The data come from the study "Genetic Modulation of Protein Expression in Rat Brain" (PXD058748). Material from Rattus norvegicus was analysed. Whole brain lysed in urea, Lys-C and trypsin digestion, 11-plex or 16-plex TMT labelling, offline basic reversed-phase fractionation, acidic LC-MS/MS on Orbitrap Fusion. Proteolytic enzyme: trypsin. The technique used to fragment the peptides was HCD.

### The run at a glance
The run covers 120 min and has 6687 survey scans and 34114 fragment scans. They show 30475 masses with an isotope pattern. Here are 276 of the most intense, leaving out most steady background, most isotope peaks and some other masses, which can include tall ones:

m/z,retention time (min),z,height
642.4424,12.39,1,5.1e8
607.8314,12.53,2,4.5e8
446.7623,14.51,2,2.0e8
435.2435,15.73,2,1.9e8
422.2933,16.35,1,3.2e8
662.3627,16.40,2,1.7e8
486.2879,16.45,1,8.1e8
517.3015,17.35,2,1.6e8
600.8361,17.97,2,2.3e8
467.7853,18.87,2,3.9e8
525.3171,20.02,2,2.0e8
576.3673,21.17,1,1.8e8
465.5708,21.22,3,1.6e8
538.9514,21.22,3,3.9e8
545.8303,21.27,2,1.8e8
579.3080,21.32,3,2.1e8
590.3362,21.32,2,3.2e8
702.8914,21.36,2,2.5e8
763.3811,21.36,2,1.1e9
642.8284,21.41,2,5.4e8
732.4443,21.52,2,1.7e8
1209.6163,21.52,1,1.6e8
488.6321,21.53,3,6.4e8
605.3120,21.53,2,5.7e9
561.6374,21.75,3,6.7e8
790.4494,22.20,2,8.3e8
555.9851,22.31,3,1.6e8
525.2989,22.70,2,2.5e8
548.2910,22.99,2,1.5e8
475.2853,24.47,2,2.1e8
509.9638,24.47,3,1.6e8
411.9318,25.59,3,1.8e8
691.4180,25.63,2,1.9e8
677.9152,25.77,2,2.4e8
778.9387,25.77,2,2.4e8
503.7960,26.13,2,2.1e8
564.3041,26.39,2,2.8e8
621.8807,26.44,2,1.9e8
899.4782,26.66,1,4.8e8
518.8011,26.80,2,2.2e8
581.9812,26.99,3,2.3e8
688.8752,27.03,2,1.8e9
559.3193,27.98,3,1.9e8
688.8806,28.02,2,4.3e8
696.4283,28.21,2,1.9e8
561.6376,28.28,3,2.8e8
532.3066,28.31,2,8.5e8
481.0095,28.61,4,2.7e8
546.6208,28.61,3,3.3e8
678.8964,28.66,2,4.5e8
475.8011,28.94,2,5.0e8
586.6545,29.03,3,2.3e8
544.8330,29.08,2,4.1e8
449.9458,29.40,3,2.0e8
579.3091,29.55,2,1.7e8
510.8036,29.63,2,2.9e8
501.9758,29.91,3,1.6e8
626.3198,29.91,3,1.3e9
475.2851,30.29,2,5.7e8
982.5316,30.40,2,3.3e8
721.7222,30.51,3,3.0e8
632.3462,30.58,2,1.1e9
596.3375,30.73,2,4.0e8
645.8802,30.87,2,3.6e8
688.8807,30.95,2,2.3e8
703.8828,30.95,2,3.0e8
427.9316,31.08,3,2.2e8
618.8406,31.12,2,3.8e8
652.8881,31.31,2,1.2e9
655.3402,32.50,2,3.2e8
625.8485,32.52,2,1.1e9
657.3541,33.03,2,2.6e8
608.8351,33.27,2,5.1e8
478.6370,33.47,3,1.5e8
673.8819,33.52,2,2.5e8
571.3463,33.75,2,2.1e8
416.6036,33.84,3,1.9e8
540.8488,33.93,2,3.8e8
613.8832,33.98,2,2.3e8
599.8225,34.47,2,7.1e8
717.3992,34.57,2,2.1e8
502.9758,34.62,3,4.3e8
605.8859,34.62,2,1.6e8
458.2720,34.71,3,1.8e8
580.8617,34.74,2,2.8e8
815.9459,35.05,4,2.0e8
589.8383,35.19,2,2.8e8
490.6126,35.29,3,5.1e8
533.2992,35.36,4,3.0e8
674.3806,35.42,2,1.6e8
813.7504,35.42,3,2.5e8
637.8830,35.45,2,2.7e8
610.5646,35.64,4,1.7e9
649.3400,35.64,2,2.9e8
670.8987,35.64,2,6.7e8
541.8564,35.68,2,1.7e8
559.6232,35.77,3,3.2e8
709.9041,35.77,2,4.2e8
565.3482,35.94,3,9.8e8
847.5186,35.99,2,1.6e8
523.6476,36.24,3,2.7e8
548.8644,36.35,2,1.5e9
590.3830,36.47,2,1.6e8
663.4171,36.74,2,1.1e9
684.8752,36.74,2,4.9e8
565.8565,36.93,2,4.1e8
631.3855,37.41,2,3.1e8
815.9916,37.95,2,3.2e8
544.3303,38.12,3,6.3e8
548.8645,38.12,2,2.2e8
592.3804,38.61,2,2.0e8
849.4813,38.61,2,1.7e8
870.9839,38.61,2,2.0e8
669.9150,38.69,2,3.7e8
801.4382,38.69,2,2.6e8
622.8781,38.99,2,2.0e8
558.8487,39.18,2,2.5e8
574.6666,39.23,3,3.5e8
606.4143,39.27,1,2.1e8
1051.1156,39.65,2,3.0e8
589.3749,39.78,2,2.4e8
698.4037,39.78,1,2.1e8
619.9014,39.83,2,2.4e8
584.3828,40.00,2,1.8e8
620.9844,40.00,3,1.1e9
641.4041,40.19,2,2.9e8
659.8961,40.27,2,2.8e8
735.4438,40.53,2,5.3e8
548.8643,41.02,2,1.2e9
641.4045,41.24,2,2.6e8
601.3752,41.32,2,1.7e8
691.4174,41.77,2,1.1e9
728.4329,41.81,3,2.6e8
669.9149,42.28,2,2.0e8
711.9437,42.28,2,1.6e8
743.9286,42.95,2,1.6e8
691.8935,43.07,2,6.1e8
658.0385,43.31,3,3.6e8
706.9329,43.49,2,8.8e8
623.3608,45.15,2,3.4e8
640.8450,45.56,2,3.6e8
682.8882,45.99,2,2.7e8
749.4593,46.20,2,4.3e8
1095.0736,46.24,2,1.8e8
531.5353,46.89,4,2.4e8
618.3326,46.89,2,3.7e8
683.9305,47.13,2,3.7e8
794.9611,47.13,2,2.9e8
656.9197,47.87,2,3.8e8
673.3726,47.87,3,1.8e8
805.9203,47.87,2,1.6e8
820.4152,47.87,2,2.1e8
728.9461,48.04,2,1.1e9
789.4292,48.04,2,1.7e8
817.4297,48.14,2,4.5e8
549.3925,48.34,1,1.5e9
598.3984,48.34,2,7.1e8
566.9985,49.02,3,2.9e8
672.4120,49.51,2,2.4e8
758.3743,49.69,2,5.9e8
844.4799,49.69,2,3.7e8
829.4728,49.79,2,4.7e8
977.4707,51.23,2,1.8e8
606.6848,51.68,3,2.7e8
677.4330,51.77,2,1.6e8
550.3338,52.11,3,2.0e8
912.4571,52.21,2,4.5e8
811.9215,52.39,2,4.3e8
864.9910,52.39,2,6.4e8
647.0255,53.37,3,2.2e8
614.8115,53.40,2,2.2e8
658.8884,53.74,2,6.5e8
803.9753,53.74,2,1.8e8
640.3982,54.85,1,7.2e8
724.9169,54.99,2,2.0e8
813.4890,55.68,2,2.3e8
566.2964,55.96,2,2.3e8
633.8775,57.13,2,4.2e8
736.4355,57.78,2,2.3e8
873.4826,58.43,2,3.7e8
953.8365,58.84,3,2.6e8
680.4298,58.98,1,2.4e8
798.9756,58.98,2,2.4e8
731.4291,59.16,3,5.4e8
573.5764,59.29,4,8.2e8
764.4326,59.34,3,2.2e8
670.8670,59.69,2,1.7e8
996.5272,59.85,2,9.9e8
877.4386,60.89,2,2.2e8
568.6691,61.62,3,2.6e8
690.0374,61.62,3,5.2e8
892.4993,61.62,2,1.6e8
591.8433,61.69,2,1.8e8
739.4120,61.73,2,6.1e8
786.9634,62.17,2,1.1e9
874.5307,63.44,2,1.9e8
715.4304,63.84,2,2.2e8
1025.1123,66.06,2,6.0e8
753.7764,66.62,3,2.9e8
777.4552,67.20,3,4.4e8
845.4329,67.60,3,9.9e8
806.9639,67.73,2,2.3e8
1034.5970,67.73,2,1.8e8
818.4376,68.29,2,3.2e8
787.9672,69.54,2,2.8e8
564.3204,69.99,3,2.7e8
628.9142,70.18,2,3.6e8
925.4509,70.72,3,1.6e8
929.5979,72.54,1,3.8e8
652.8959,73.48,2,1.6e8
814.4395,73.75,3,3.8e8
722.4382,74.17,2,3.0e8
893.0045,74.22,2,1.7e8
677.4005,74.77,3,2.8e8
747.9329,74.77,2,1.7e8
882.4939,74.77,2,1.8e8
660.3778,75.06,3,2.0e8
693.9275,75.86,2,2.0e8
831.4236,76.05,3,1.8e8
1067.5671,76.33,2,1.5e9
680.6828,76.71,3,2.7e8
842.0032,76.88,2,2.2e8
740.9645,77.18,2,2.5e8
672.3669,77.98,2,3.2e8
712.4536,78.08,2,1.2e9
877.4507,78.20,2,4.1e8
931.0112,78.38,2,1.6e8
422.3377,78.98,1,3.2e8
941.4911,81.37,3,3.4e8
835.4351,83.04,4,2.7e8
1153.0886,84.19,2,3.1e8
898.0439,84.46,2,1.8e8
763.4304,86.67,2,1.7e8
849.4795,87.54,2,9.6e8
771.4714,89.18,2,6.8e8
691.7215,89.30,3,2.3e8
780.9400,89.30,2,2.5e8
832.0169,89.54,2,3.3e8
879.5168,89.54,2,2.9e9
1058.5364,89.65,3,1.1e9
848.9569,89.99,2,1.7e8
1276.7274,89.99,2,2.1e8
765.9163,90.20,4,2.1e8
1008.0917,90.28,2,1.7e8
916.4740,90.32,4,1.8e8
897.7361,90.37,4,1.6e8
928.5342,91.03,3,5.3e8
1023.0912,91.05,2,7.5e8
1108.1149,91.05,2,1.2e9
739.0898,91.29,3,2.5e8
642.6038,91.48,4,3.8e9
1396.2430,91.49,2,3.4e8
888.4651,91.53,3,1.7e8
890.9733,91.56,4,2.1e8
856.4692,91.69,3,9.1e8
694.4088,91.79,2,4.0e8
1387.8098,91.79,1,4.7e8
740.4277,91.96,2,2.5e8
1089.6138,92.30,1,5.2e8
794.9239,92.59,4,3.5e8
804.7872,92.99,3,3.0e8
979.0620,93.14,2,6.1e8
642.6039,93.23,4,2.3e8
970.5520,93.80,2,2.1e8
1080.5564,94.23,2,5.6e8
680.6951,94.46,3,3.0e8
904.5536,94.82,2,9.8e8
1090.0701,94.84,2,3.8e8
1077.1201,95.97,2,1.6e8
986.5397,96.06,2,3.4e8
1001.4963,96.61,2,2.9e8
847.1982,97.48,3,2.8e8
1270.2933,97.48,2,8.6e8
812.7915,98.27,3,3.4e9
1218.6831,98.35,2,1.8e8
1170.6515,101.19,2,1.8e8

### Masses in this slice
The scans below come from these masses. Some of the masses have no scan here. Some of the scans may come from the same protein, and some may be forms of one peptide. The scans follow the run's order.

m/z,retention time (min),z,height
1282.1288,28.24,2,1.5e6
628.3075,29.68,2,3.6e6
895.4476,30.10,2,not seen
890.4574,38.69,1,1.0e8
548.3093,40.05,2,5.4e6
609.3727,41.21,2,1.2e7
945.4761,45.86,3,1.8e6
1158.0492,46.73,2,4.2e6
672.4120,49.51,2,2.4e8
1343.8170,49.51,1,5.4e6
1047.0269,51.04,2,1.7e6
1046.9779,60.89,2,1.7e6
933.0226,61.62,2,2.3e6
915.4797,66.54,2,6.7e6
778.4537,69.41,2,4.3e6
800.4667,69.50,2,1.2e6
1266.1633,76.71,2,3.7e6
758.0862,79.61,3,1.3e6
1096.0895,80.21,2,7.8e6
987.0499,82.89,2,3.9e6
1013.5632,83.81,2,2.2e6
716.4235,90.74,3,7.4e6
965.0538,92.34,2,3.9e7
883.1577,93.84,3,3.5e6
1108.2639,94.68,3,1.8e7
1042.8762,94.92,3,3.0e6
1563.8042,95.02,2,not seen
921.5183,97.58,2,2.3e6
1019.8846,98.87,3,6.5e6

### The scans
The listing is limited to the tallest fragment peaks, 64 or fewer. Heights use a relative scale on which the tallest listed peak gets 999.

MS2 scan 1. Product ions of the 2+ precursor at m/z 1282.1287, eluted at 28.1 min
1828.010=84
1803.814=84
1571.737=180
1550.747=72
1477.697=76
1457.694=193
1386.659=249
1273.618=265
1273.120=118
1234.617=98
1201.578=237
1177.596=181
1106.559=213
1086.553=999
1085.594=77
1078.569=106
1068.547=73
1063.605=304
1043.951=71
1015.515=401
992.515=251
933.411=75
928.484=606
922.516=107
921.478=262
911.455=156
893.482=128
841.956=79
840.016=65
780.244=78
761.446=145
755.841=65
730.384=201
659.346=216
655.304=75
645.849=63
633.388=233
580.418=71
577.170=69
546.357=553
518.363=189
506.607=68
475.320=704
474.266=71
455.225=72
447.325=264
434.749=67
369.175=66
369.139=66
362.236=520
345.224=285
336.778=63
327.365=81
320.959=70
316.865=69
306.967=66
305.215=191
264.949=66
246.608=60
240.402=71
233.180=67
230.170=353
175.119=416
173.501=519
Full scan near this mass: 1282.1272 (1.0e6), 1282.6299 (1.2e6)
Ion assignments:
mz,ion
175.12,y1
305.22,intact tag
345.22,y3
362.24,b1
447.33,a2
455.23,int. PTAGQ
474.27,y4
475.32,b2
518.36,a3
546.36,b3
633.39,b4
659.35,y6
730.38,y7
761.45,b5
893.48,a6
911.46,y9-NH3
921.48,b6
928.48,y9
992.52,b7
1015.52,y10
1068.55,y11-H2O
1078.57,a8
1086.55,y11
1106.56,b8
1177.60,b9
1201.58,y12
1234.62,b10
1273.12,p-H2O++
1273.62,p-NH3++
1386.66,y14
1457.69,y15
1477.70,b12
1571.74,y16
Possible sequences:
* [TMTpro]-GLASQC[Carbamidomethyl]ANAGQDASPTAGQEAVR (0.99)

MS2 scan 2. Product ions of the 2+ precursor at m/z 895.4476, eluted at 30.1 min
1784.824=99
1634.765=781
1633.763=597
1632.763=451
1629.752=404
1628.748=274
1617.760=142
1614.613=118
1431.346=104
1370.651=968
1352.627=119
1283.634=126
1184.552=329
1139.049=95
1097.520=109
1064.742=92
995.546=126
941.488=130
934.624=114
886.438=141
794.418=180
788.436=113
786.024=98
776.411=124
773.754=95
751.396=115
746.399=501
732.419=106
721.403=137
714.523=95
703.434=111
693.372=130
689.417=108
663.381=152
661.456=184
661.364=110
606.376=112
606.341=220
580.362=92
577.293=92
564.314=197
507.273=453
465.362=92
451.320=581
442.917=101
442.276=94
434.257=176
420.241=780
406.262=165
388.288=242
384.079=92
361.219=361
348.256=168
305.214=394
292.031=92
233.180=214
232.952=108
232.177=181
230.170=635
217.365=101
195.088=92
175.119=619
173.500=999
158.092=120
Ion assignments:
mz,ion
158.09,y1-NH3
175.12,y1
305.21,intact tag
361.22,y3
420.24,b1
507.27,b2
577.29,y5
606.34,b3
693.37,b4
776.41,b5-H2O
794.42,b5
886.44,p-H2O++
941.49,b6
1097.52,y10
1184.55,y11
1370.65,y13
Possible sequences:
* [TMTpro]-DSVSTFSGQSESVR (0.99)

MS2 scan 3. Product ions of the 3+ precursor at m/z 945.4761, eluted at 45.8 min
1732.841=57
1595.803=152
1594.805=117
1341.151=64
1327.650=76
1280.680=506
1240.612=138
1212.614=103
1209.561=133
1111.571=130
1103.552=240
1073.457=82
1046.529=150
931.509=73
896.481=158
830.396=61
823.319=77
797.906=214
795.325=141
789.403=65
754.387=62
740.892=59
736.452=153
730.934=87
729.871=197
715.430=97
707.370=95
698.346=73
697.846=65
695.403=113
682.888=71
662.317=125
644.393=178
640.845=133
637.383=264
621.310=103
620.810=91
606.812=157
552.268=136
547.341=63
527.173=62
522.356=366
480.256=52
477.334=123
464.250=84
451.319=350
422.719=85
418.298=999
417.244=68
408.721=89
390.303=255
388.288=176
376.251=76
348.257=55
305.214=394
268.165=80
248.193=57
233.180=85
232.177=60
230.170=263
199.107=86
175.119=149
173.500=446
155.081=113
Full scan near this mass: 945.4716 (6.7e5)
Ion assignments:
mz,ion
155.08,int. PG
268.17,int. PGI
305.21,intact tag
390.30,a1
418.30,b1
451.32,y1
522.36,y2
620.81,b9++
621.31,b9++ 13C
637.38,y3
644.39,b3
697.85,b11++
698.35,b11++ 13C
715.43,b4
736.45,y4
754.39,b12++
797.91,b13++
896.48,y5
931.51,b6
1046.53,b7
1103.55,b8
1111.57,y7
1212.61,a9
1240.61,b9
1327.65,y9
1594.81,b13
1595.80,b13 13C
Possible sequences:
* [TMTpro]-LPEASEDGHPGISESQC[Carbamidomethyl]VDAK[TMTpro] (0.99)

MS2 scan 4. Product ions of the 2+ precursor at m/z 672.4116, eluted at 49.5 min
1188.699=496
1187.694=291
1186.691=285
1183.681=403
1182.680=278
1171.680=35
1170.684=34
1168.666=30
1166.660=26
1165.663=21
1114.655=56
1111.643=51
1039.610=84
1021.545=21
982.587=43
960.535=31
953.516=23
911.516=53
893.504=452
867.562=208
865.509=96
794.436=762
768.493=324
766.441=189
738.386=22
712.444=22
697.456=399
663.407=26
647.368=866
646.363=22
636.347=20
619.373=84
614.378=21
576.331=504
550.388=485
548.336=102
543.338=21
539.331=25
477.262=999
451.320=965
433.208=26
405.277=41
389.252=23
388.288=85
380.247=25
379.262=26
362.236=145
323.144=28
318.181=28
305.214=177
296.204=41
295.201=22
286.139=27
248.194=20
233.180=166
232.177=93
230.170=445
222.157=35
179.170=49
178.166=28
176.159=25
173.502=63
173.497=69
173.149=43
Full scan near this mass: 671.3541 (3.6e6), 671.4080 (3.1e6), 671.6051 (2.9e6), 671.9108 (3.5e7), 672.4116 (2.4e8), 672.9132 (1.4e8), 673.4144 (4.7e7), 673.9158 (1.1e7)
Ion assignments:
mz,ion
286.14,int. DVA
305.21,intact tag
318.18,int. VAF
362.24,b1
433.21,int. DVAF
451.32,y1
477.26,b2
548.34,a3
550.39,y2
576.33,b3
619.37,a4
647.37,b4
663.41,p-H2O++
697.46,y3
766.44,a5
768.49,y4
794.44,b5
865.51,a6
867.56,y5
893.50,b6
982.59,y6
Possible sequences:
* [TMTpro]-GDVAFVK[TMTpro] (0.99)

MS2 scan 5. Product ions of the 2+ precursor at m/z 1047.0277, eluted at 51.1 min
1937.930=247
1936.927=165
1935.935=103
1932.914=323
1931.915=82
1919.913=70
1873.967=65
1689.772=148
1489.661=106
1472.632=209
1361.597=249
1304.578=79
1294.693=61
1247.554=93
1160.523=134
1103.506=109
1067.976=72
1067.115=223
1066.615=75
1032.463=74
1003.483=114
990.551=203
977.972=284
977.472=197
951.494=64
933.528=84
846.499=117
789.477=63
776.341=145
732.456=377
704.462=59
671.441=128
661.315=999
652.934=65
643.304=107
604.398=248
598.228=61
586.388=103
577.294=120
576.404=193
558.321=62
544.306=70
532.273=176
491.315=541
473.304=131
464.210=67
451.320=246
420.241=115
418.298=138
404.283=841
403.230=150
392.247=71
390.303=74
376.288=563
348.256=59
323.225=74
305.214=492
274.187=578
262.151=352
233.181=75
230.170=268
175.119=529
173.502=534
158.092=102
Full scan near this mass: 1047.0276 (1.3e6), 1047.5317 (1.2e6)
Ion assignments:
mz,ion
158.09,y1-NH3
175.12,y1
274.19,y2
305.21,intact tag
376.29,a1
403.23,y3
404.28,b1
473.30,b2-H2O
491.32,b2
532.27,y4
576.40,a3
586.39,b3-H2O
604.40,b3
643.30,y5-H2O
661.32,y5
704.46,a4
732.46,b4
776.34,y6
789.48,b5
846.50,b6
933.53,b7
990.55,b8
1103.51,y9
1160.52,y10
1247.55,y11
1304.58,y12
1361.60,y13
1472.63,y14-NH3
1489.66,y14
1689.77,y16
Possible sequences:
* [TMTpro]-VSIQGGSGPMVDEEEVR (0.99)

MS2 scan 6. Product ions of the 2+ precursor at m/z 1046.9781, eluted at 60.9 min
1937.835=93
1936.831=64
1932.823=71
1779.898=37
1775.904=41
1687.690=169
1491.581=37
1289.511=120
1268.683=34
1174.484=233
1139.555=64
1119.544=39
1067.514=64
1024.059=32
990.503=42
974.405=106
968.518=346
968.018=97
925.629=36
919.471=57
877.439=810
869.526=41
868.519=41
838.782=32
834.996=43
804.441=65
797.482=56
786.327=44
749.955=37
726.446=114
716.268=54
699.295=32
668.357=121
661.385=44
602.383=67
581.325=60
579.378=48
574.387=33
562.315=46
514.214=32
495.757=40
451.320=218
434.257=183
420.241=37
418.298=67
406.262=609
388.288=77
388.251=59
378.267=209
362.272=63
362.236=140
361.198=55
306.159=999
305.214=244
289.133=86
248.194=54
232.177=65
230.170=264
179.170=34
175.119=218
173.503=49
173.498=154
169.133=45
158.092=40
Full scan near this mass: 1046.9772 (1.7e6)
Ion assignments:
mz,ion
158.09,y1-NH3
175.12,y1
289.13,y2-NH3
305.21,intact tag
306.16,y2
378.27,a1
406.26,b1
514.21,int. PVSDD
574.39,a3
602.38,b3
699.30,y5
786.33,y6
804.44,b5
919.47,b6
974.41,y8
990.50,b7
1119.54,b8
1174.48,y10
1289.51,y11
1491.58,y13
1687.69,y15
Possible sequences:
* [TMTpro]-TPVSDDAESTSMFDMR (0.99)

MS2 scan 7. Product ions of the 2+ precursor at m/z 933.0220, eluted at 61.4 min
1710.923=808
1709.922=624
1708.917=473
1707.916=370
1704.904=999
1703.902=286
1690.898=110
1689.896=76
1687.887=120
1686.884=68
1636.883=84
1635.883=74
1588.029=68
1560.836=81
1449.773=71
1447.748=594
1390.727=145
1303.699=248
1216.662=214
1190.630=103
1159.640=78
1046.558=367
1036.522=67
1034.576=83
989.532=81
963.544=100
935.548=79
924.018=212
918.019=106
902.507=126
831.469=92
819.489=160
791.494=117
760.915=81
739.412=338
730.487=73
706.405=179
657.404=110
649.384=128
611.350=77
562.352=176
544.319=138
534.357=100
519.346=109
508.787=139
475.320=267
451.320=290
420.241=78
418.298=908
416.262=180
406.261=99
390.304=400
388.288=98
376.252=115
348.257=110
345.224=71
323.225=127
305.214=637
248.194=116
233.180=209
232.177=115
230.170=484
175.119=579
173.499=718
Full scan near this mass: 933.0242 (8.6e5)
Ion assignments:
mz,ion
175.12,y1
305.21,intact tag
345.22,y3
390.30,a1
416.26,y4
418.30,b1
475.32,b2
534.36,a3
544.32,y5
562.35,b3
649.38,b4
657.40,y6
706.41,b5
791.49,a6
819.49,b6
831.47,y8
902.51,y9
924.02,p-H2O++
935.55,a8
963.54,b8
989.53,y10
1034.58,b9
1046.56,y11
1159.64,y12
1190.63,b11-H2O
1216.66,y13
1303.70,y14
1390.73,y15
1447.75,y16
1449.77,b13
Possible sequences:
* [TMTpro]-LGSSGLGSASSIQAAVR (0.99)

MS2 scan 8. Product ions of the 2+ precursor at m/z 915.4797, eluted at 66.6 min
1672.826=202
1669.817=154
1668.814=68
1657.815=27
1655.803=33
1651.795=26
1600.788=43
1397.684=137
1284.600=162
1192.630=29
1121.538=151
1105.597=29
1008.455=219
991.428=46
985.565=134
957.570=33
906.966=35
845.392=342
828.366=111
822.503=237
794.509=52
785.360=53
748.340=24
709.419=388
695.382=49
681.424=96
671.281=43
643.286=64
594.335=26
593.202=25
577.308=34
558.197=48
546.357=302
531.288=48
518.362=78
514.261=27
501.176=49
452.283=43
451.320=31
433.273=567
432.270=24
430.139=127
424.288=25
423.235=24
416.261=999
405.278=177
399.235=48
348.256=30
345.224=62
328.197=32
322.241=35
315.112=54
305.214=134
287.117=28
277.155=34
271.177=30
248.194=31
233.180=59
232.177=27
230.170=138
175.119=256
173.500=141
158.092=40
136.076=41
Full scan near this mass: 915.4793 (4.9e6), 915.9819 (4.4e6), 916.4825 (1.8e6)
Ion assignments:
mz,ion
136.08,immonium Y
158.09,y1-NH3
175.12,y1
271.18,y2-NH3
277.16,int. LY
305.21,intact tag
315.11,int. PGC[Carbamidomethyl]
328.20,y3-NH3
345.22,y3
399.24,y4-NH3
405.28,a1
416.26,y4
430.14,int. PGC[Carbamidomethyl]D
433.27,b1
501.18,int. PGC[Carbamidomethyl]DA
514.26,y5-NH3
518.36,a2
531.29,y5
546.36,b2
558.20,int. PGC[Carbamidomethyl]DAG
681.42,a3
709.42,b3
748.34,y7
794.51,a4
822.50,b4
828.37,y8-NH3
845.39,y8
906.97,p-NH3++
957.57,a5
985.57,b5
991.43,y9-NH3
1008.46,y9
1121.54,y10
1284.60,y11
1397.68,y12
Possible sequences:
* [TMTpro]-QLYIYPGC[Carbamidomethyl]DAGIR (0.99)
Looks chimeric with: [TMTpro]-FSVSPALETPGPPAR, charge 2, m/z 915.51; its peaks: y6 594.34, y7 695.38, y11 1105.60, y12 1192.63

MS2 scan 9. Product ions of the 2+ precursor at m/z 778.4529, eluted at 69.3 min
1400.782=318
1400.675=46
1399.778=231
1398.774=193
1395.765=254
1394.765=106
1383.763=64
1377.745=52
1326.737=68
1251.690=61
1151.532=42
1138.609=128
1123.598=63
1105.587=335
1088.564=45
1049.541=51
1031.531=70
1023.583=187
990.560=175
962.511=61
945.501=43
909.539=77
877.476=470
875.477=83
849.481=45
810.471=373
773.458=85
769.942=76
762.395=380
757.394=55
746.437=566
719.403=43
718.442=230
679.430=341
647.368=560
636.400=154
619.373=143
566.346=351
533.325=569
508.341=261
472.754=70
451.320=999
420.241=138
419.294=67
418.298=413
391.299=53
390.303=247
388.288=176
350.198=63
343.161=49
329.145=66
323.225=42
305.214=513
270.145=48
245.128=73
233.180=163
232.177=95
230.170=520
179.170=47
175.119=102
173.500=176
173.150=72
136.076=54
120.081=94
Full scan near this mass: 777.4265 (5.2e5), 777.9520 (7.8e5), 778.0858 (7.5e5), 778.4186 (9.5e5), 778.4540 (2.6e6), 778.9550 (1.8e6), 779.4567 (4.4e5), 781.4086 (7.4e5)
Ion assignments:
mz,ion
305.21,intact tag
329.15,int. DNV
390.30,a1
418.30,b1
451.32,y1
533.33,b2
566.35,y2
619.37,a3
647.37,b3
679.43,y3
718.44,a4
746.44,b4
769.94,p-NH3++
810.47,y4
849.48,a5
877.48,b5
909.54,y5
990.56,b6
1023.58,y6
1088.56,b7-NH3
1105.59,b7
1138.61,y7
Possible sequences:
* [TMTpro]-LDNVMLDK[TMTpro] (0.99)

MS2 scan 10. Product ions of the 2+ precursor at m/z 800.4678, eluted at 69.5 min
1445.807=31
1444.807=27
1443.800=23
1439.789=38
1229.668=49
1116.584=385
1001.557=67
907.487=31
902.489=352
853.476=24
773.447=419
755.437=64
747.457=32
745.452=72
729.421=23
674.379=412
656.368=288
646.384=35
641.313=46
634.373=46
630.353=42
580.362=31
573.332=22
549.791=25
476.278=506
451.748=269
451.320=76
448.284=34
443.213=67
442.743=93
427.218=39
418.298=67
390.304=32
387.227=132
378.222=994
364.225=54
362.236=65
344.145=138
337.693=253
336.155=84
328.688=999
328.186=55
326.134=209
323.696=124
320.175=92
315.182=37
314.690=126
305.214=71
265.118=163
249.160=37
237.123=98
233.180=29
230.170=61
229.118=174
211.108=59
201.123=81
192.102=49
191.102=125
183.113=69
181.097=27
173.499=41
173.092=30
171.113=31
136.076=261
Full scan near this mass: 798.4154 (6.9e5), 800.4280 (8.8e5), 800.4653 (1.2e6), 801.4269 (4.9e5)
Ion assignments:
mz,ion
305.21,intact tag
390.30,a1
418.30,b1
451.32,y1
580.36,y2
634.37,b3
747.46,b4
853.48,y4
907.49,b5
Possible sequences:
* [TMTpro]-LSEIC[Carbamidomethyl]IEK[TMTpro] (0.90)

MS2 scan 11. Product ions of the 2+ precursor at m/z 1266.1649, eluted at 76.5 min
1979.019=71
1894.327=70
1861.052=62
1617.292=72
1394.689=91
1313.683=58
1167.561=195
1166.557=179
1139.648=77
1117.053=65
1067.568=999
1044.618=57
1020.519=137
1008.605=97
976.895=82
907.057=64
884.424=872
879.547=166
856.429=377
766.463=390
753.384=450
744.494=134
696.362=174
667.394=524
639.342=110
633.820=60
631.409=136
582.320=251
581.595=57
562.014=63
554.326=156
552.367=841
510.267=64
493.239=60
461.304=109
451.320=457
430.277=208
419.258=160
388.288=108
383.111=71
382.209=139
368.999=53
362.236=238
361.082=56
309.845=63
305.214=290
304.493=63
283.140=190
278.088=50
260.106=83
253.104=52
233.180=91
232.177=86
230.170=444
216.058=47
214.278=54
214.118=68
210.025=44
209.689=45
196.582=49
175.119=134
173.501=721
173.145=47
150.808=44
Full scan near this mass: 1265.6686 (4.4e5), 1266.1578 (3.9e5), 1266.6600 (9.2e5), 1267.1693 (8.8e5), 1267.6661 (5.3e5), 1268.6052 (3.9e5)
Ion assignments:
mz,ion
214.12,int. NV
260.11,int. QM
283.14,int. PAN
305.21,intact tag
362.24,b1
382.21,int. PANV
419.26,b2
451.32,y1
510.27,int. PANVQ
552.37,y2
554.33,a3
582.32,b3
639.34,b4
667.39,y3
696.36,b5
753.38,b6
766.46,y4
856.43,a7
879.55,y5
884.42,b7
1166.56,b10
1167.56,b10 13C
Possible sequences:
* [TMTpro]-GGYGGGMPANVQMQLVDTK[TMTpro] (0.99)

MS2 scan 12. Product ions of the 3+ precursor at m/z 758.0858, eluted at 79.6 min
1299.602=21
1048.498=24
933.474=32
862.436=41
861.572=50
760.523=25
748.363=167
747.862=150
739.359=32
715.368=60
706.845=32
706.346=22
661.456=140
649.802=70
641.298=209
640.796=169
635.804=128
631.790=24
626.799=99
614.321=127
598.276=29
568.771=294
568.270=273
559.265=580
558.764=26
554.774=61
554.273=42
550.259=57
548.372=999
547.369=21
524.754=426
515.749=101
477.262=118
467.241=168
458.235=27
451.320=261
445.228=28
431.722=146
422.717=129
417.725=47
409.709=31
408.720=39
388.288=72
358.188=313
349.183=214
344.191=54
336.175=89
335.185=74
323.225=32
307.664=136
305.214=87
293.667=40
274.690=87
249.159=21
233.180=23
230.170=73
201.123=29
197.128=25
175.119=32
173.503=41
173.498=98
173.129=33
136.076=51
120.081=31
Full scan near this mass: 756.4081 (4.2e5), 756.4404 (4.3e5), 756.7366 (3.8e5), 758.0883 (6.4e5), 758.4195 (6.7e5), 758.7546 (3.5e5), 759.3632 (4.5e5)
Ion assignments:
mz,ion
120.08,immonium F
136.08,immonium Y
173.13,int. TV-CO
201.12,int. TV
274.69,y2++
305.21,intact tag
307.66,b3++
349.18,b4-H2O++
358.19,b4++
422.72,b5-H2O++
431.72,b5++
451.32,y1
458.24,b6-H2O++
467.24,b6++
477.26,b2
515.75,b7-H2O++
524.75,b7++
548.37,y2
559.27,b8-H2O++
568.27,b8++
568.77,b8++ 13C
614.32,b3
640.80,b9-H2O++
641.30,b9-H2O++ 13C
649.80,b9++
661.46,y3
706.35,b10++
706.85,b10++ 13C
715.37,b4
747.86,b11-H2O++
748.36,b11-H2O++ 13C
760.52,y4
861.57,y5
862.44,b5
933.47,b6
1048.50,b7
Possible sequences:
* [TMTpro]-GDHTFADSYITVLPK[TMTpro] (0.99)

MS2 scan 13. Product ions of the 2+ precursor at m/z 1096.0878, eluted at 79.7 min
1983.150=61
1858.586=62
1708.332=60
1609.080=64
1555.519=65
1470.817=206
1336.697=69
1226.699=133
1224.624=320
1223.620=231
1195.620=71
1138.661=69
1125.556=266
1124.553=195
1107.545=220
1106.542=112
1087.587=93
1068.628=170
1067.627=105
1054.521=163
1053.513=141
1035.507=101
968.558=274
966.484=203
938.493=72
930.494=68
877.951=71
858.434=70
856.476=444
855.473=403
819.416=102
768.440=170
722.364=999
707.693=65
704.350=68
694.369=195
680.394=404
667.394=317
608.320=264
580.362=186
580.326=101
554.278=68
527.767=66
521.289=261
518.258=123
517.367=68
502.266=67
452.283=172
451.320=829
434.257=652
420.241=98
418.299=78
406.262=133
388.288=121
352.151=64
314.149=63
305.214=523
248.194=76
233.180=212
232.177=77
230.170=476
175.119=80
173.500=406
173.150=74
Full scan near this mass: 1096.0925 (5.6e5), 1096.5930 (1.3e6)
Ion assignments:
mz,ion
305.21,intact tag
406.26,a1
434.26,b1
451.32,y1
502.27,int. PFSAV
521.29,b2
580.33,a3
580.36,y2
608.32,b3
667.39,y3
694.37,a4
704.35,b4-H2O
722.36,b4
768.44,y4
819.42,b5
855.47,y5
938.49,a6
966.48,b6
968.56,y6
1035.51,b7-H2O
1053.51,b7
1054.52,b7 13C
1067.63,y7
1106.54,b8-H2O
1124.55,b8
1125.56,b8 13C
1138.66,y8
1195.62,a9
1223.62,b9
1224.62,b9 13C
1336.70,b10
Possible sequences:
* [TMTpro]-ESSNPFSAVISTSEK[TMTpro] (0.99)

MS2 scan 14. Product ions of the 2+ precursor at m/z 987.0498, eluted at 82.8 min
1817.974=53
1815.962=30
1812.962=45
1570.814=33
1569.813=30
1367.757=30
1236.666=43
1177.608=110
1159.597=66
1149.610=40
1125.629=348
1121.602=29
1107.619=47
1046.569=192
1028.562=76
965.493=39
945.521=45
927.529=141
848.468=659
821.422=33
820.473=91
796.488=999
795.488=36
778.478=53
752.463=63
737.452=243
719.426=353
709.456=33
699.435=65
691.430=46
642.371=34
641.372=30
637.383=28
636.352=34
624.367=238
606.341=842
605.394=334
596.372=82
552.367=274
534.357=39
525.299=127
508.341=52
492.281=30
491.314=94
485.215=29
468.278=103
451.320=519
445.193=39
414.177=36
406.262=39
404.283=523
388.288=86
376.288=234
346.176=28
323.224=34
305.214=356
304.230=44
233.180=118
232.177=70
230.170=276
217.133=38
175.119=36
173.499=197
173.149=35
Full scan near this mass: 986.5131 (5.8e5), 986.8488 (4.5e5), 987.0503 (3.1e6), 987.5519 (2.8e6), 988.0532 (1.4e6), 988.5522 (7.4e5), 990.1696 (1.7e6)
Ion assignments:
mz,ion
305.21,intact tag
346.18,int. PFT
376.29,a1
404.28,b1
445.19,int. SDIE
451.32,y1
491.31,b2
534.36,y2-H2O
552.37,y2
606.34,b3
691.43,a4
699.44,y3
719.43,b4
778.48,y4-H2O
796.49,y4
820.47,a5
848.47,b5
927.53,y5
945.52,b6
1046.57,b7
1107.62,y7-H2O
1125.63,y7
1149.61,a8
1159.60,b8-H2O
1177.61,b8
1236.67,y8-H2O
1367.76,y9
1569.81,y11
1570.81,y11 13C
Possible sequences:
* [TMTpro]-VSDIEPTMPFTK[TMTpro] (0.99)

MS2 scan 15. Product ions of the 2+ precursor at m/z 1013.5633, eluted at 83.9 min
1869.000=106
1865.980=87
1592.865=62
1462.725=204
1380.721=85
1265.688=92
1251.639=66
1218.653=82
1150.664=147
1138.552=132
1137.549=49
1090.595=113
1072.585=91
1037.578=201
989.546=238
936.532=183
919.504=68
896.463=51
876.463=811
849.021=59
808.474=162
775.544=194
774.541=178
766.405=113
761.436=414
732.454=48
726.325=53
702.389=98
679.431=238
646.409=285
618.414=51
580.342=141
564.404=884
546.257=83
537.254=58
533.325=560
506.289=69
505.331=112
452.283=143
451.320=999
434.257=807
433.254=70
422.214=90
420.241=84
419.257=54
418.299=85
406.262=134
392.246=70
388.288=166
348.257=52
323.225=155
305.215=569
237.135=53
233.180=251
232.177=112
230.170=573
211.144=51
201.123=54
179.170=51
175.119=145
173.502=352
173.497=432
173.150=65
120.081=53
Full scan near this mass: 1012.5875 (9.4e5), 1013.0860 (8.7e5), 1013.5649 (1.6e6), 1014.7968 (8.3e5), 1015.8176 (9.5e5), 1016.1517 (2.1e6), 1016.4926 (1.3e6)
Ion assignments:
mz,ion
305.22,intact tag
406.26,a1
434.26,b1
451.32,y1
505.33,a2
533.33,b2
564.40,y2
618.41,a3
646.41,b3
679.43,y3
761.44,b4
808.47,y4
876.46,b5
919.50,y5-NH3
936.53,y5
989.55,b6
1037.58,y6
1072.59,b7-H2O
1090.60,b7
1150.66,y7
1218.65,b8
1265.69,y8
1380.72,y9
1462.73,b10
1592.87,y11
Possible sequences:
* [TMTpro]-EVLDDLTQEDLK[TMTpro] (0.99)

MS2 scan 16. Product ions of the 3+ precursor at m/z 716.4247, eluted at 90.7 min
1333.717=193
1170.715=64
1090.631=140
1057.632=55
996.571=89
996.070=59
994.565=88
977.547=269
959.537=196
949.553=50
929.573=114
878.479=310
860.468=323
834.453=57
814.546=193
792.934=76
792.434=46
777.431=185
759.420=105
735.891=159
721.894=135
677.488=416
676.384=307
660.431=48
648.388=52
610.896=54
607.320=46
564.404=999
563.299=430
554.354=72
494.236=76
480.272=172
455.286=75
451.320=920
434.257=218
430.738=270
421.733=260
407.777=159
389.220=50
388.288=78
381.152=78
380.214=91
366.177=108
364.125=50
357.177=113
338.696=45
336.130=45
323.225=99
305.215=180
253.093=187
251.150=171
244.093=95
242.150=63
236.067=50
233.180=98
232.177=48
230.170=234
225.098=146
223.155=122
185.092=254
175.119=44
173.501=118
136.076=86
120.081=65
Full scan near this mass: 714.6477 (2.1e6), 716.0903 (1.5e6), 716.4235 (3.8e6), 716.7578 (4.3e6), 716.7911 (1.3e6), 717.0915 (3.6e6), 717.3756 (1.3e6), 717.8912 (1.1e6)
Ion assignments:
mz,ion
223.16,int. HL-CO
225.10,int. DH-CO
242.15,int. LQ
244.09,int. QD
251.15,int. HL
253.09,int. DH
305.22,intact tag
357.18,int. LQD
366.18,int. DHL
381.15,int. QDH
407.78,y4++
434.26,b1
451.32,y1
494.24,int. LQDH
563.30,b2
564.40,y2
648.39,a3
676.38,b3
677.49,y3
735.89,b10++
759.42,b4-H2O
777.43,b4
792.43,b11++
792.93,b11++ 13C
814.55,y4
860.47,b5-H2O
878.48,b5
929.57,y5
949.55,a6
959.54,b6-H2O
977.55,b6
1057.63,y6
1090.63,b7
1170.72,y7
1333.72,b9
Possible sequences:
* [TMTpro]-EEITTVLQDHLLK[TMTpro] (0.99)

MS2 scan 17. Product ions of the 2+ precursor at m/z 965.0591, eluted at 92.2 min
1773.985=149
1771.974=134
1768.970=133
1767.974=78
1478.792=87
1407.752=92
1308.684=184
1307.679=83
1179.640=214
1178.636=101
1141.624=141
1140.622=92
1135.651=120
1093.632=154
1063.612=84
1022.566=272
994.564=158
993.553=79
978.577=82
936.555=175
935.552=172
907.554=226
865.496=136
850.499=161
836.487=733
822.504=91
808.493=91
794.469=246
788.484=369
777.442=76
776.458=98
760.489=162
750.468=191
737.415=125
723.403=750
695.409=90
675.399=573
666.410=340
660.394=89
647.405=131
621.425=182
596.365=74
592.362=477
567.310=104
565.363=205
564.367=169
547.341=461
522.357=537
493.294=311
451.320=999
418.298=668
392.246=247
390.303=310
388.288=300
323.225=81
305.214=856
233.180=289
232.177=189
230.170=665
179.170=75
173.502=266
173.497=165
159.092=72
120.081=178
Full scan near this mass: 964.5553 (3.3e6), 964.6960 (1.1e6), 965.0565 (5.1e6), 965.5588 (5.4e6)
Ion assignments:
mz,ion
305.21,intact tag
390.30,a1
418.30,b1
451.32,y1
547.34,b2
565.36,y2
666.41,y3
776.46,y4-H2O
777.44,y4-NH3
794.47,y4
907.55,y5
994.56,a6
1022.57,b6
1135.65,b7
1478.79,b10
Possible sequences:
* [TMTpro]-LEAM[Oxidation]TRLQTNK[TMTpro] (0.95)
Looks chimeric with: [TMTpro]-LEQLFQDEVAK[TMTpro], charge 2, m/z 964.55; its peaks: y2 522.36, y3 621.43, b3 675.40, y4 750.47, b4 788.48, y5 865.50, b5 935.55, y6 993.55, b6 1063.61, y7 1140.62, b7 1178.64, b8 1307.68

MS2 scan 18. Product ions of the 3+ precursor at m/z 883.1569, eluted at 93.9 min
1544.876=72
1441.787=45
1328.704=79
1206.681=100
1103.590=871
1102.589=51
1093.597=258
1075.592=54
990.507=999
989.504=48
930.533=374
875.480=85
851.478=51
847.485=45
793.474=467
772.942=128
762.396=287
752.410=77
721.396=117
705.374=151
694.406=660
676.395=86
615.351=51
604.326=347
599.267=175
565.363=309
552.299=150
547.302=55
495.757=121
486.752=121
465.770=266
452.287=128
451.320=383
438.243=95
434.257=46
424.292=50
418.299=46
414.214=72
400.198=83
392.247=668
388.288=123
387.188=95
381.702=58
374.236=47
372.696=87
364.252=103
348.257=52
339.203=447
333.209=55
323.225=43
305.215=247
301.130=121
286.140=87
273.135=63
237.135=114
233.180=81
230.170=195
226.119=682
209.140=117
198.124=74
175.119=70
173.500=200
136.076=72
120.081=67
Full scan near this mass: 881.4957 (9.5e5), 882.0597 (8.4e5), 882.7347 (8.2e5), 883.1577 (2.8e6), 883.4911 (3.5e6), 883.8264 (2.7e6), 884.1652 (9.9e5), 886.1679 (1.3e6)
Ion assignments:
mz,ion
136.08,immonium Y
198.12,int. PQ-CO
209.14,int. HV-CO
226.12,int. PQ
237.14,int. HV
273.14,int. YH-CO
286.14,int. GLD
301.13,int. YH
305.22,intact tag
339.20,int. LPQ
364.25,a1
387.19,int. DTGL
392.25,b1
400.20,int. YHV
414.21,int. LYH
451.32,y1
452.29,int. LPQL
465.77,y5++
547.30,y6++
565.36,y2
599.27,int. PDTGLD
604.33,b3
615.35,int. PQLLY
676.40,y3-H2O
694.41,y3
705.37,b4
752.41,int. PQLLYH
762.40,b5
772.94,y10++
793.47,y4
847.49,a6
875.48,b6
930.53,y5
990.51,b7
1075.59,y6-H2O
1093.60,y6
1103.59,b8
1206.68,y7
1328.70,b10
1441.79,b11
1544.88,y10
Possible sequences:
* [TMTpro]-SPDTGLDLPQLLYHVENK[TMTpro] (0.99)

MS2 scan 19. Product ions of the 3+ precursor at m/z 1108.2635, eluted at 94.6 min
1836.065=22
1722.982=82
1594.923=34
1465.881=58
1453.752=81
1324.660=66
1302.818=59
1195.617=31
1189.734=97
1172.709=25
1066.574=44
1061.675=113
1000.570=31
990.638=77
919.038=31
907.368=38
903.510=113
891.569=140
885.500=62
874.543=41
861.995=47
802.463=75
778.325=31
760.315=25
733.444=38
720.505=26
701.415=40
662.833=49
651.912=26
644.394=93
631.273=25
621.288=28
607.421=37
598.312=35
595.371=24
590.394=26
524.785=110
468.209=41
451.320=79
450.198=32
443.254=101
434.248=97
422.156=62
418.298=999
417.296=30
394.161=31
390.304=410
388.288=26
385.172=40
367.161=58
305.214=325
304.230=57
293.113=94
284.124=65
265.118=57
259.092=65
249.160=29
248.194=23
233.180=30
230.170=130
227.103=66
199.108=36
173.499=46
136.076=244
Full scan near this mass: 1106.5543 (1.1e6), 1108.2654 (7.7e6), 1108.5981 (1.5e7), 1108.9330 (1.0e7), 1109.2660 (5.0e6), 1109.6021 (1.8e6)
Ion assignments:
mz,ion
136.08,immonium Y
199.11,int. PE-CO
227.10,int. PE
259.09,int. EE
265.12,int. TY
284.12,int. PEG
293.11,int. YE
305.21,intact tag
385.17,int. PEGT
390.30,a1
394.16,int. TYE
418.30,b1
422.16,int. YEE
451.32,y1
590.39,y2-NH3
595.37,y8++
607.42,y2
644.39,b3
651.91,y9++
701.42,b4
720.51,y3
733.44,y10++
802.46,b5
862.00,y13++
874.54,y5-NH3
885.50,b6-H2O
891.57,y5
903.51,b6
990.64,y6
1061.68,y7
1066.57,b7
1172.71,y8-NH3
1189.73,y8
1195.62,b8
1302.82,y9
1324.66,b9
1465.88,y10
1594.92,y11
1722.98,y13
1836.07,y14
Possible sequences:
* [TMTpro]-LPEGTTYEEYLGAEYLQAVGNIRK[TMTpro] (0.99)

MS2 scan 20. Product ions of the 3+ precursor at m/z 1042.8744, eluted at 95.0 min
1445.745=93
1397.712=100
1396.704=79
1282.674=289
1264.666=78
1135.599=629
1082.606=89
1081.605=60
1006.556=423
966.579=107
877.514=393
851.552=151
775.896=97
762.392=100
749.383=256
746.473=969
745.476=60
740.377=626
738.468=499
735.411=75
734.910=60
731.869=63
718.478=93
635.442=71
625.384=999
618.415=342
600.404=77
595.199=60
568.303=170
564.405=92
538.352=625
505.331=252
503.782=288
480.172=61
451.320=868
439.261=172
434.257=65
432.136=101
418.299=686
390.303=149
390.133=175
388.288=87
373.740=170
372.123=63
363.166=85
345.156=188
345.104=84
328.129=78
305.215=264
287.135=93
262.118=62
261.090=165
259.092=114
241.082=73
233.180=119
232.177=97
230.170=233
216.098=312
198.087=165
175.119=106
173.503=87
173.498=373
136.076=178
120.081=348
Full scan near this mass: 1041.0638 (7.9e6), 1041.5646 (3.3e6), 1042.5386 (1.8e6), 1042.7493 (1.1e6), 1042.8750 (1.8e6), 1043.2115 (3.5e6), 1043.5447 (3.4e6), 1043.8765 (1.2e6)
Ion assignments:
mz,ion
120.08,immonium F
136.08,immonium Y
198.09,int. NT-H2O
216.10,int. NT
241.08,int. EE-H2O
259.09,int. EE
261.09,int. ME
262.12,int. FN
287.14,int. NTA
305.22,intact tag
345.10,int. NDD
345.16,int. FNT-H2O
363.17,int. FNT
372.12,int. MEE-H2O
390.13,int. MEE
390.30,a1
418.30,b1
432.14,int. SNDD
451.32,y1
480.17,int. YSND
505.33,b2
538.35,y2
600.40,b3-H2O
618.42,b3
625.38,y3
718.48,a4
738.47,y4
746.47,b4
851.55,y5
877.51,b5
966.58,y6
1006.56,b6
1081.61,y7
1135.60,b7
1264.67,b8-H2O
1282.67,b8
1396.70,b9
1397.71,b9 13C
1445.75,y10
Possible sequences:
* [TMTpro]-ISLQMEEFNTAIYSNDDLLSSK[TMTpro] (0.99)

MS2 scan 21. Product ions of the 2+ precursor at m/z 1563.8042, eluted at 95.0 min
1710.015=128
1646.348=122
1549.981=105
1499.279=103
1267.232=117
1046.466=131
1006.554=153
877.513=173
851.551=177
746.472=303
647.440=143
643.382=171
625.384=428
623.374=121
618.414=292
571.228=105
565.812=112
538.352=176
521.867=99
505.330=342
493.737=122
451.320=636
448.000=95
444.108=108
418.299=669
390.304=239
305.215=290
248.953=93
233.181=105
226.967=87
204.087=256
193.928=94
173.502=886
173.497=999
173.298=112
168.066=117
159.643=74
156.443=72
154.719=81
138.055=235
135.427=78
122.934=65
Same neutral mass as scan 20, at another charge and at about the same time. Shared peaks include that scan's b3, b4, b5, b6, y1, y2, y3 and y5.
Ion assignments:
mz,ion
305.22,intact tag
390.30,a1
418.30,b1
451.32,y1
505.33,b2
538.35,y2
618.41,b3
625.38,y3
746.47,b4
851.55,y5
877.51,b5
1006.55,b6
Possible sequences:
* [TMTpro]-ISLQMEEFNTAIYSNDDLLSSK[TMTpro] (0.90)

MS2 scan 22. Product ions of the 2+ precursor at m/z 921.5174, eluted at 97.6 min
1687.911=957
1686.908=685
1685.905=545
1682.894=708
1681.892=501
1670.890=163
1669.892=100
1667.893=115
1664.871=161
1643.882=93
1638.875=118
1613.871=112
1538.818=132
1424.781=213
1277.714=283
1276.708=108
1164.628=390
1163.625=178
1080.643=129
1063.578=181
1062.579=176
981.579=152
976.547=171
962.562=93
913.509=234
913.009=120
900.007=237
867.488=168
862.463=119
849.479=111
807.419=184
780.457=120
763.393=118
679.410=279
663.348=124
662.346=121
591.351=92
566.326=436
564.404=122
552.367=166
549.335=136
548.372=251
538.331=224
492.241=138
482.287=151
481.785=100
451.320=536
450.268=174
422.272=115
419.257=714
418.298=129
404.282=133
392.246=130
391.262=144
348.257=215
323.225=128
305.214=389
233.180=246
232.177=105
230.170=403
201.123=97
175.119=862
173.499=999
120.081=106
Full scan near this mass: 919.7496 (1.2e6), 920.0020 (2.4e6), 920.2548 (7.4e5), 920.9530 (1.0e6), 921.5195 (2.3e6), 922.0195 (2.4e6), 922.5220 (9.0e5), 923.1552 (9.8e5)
Ion assignments:
mz,ion
120.08,immonium F
175.12,y1
305.21,intact tag
391.26,a1
419.26,b1
492.24,y4
538.33,a2
566.33,b2
662.35,y6
679.41,b3
763.39,y7
780.46,b4
849.48,b5-H2O
862.46,y8
867.49,b5
913.01,p-NH3++
913.51,p-NH3++ 13C
962.56,b6-H2O
1062.58,y10
1063.58,y10 13C
1163.63,y11
1276.71,y12
Possible sequences:
* [TMTpro]-NFLTSLVTGLSTER (0.99)

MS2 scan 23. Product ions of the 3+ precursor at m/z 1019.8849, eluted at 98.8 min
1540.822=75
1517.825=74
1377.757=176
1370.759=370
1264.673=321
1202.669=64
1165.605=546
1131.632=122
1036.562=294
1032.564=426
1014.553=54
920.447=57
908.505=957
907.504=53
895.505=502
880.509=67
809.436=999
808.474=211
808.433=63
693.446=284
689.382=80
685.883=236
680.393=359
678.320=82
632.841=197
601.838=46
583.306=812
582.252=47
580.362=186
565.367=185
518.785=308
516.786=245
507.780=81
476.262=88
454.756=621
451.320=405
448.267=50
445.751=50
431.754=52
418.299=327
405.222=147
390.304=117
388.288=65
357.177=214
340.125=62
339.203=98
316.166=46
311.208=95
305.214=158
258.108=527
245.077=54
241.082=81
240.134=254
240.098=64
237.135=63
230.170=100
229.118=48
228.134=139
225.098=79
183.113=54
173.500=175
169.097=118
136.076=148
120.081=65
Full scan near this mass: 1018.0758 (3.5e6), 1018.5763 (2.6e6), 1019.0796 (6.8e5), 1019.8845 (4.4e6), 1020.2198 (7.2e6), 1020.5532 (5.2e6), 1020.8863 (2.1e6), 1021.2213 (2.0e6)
Ion assignments:
mz,ion
120.08,immonium F
136.08,immonium Y
169.10,int. PA
225.10,int. HS
228.13,int. VQ
229.12,int. EV
237.14,int. VH
240.10,int. QE-H2O
240.13,int. PAA
245.08,int. DE
258.11,int. QE
305.21,intact tag
316.17,int. FPA
339.20,int. PAAV
340.13,int. HSD
357.18,int. EVQ
390.30,a1
418.30,b1
451.32,y1
476.26,int. PAAVH
507.78,y6-H2O++
516.79,y6++
565.37,b2
580.36,y2
601.84,y8++
680.39,b3
685.88,y10++
693.45,y3
808.47,y4
809.44,b4
880.51,a5
895.51,y5
908.51,b5
1014.55,y6-H2O
1032.56,y6
1036.56,b6
1131.63,y7
1165.61,b7
1202.67,y8
1264.67,b8
1370.76,y10
1377.76,b9
1517.83,y11
1540.82,b10
Possible sequences:
* [TMTpro]-LFDEVQEVIYFPAAVHSDLEK[TMTpro] (0.99)

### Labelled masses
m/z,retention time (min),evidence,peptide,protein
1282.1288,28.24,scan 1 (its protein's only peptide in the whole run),[TMTpro]-GLASQC[Carbamidomethyl]ANAGQDASPTAGQEAVR,Arhgef33 (rests on one peptide)
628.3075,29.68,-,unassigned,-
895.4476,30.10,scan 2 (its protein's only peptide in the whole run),[TMTpro]-DSVSTFSGQSESVR,Wdr24 (rests on one peptide)
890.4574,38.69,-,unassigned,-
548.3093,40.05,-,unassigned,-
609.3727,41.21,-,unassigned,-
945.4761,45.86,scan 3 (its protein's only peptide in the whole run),[TMTpro]-LPEASEDGHPGISESQC[Carbamidomethyl]VDAK[TMTpro],Slc41a3 (rests on one peptide)
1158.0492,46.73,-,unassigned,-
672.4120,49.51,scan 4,[TMTpro]-GDVAFVK[TMTpro],Tf
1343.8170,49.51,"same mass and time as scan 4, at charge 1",[TMTpro]-GDVAFVK[TMTpro],Tf
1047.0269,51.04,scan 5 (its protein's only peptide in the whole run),[TMTpro]-VSIQGGSGPMVDEEEVR,diacylglycerol O-acyltransferase (A6HSA4) (rests on one peptide)
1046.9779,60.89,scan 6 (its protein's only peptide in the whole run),[TMTpro]-TPVSDDAESTSMFDMR,Limch1 (rests on one peptide)
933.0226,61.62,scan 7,[TMTpro]-LGSSGLGSASSIQAAVR,Huwe1
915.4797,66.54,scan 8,[TMTpro]-QLYIYPGC[Carbamidomethyl]DAGIR,Nbea
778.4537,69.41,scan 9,[TMTpro]-LDNVMLDK[TMTpro],Prkcd
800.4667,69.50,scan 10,[TMTpro]-LSEIC[Carbamidomethyl]IEK[TMTpro],Ltn1
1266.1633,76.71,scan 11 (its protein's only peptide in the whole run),[TMTpro]-GGYGGGMPANVQMQLVDTK[TMTpro],Cdc42se2 (rests on one peptide)
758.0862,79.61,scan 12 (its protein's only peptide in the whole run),[TMTpro]-GDHTFADSYITVLPK[TMTpro],Pitpnm2 (rests on one peptide)
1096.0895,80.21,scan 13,[TMTpro]-ESSNPFSAVISTSEK[TMTpro],Inpp1
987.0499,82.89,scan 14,[TMTpro]-VSDIEPTMPFTK[TMTpro],Pitrm1
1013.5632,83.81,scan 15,[TMTpro]-EVLDDLTQEDLK[TMTpro],Ltn1
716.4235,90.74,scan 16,[TMTpro]-EEITTVLQDHLLK[TMTpro],Ltn1
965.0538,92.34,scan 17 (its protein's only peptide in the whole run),[TMTpro]-LEAM[Oxidation]TRLQTNK[TMTpro],Gabpb1 (rests on one peptide)
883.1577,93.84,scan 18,[TMTpro]-SPDTGLDLPQLLYHVENK[TMTpro],Inpp1
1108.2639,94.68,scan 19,[TMTpro]-LPEGTTYEEYLGAEYLQAVGNIRK[TMTpro],Tf
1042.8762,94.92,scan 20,[TMTpro]-ISLQMEEFNTAIYSNDDLLSSK[TMTpro],Rtn4
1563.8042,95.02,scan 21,[TMTpro]-ISLQMEEFNTAIYSNDDLLSSK[TMTpro],Rtn4
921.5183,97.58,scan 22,[TMTpro]-NFLTSLVTGLSTER,Ltn1
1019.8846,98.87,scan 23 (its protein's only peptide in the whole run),[TMTpro]-LFDEVQEVIYFPAAVHSDLEK[TMTpro],Scrn3 (rests on one peptide)

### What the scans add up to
- Scans 4 and 19: 2 peptides of Serotransferrin (Tf, P12346). These scans cover residues 219-225 and 660-683 of its 698 residues.
- Scans 10, 15, 16 and 22: 4 peptides of E3 ubiquitin-protein ligase listerin (Ltn1, F1M9Q3). These scans cover residues 219-231, 415-428, 525-532 and 732-743 of its 1798 residues.
- Scans 13 and 18: 2 peptides of inositol-1,4-bisphosphate 1-phosphatase (Inpp1, A0ABK0LV86). These scans cover residues 299-313 and 385-402 of its 443 residues.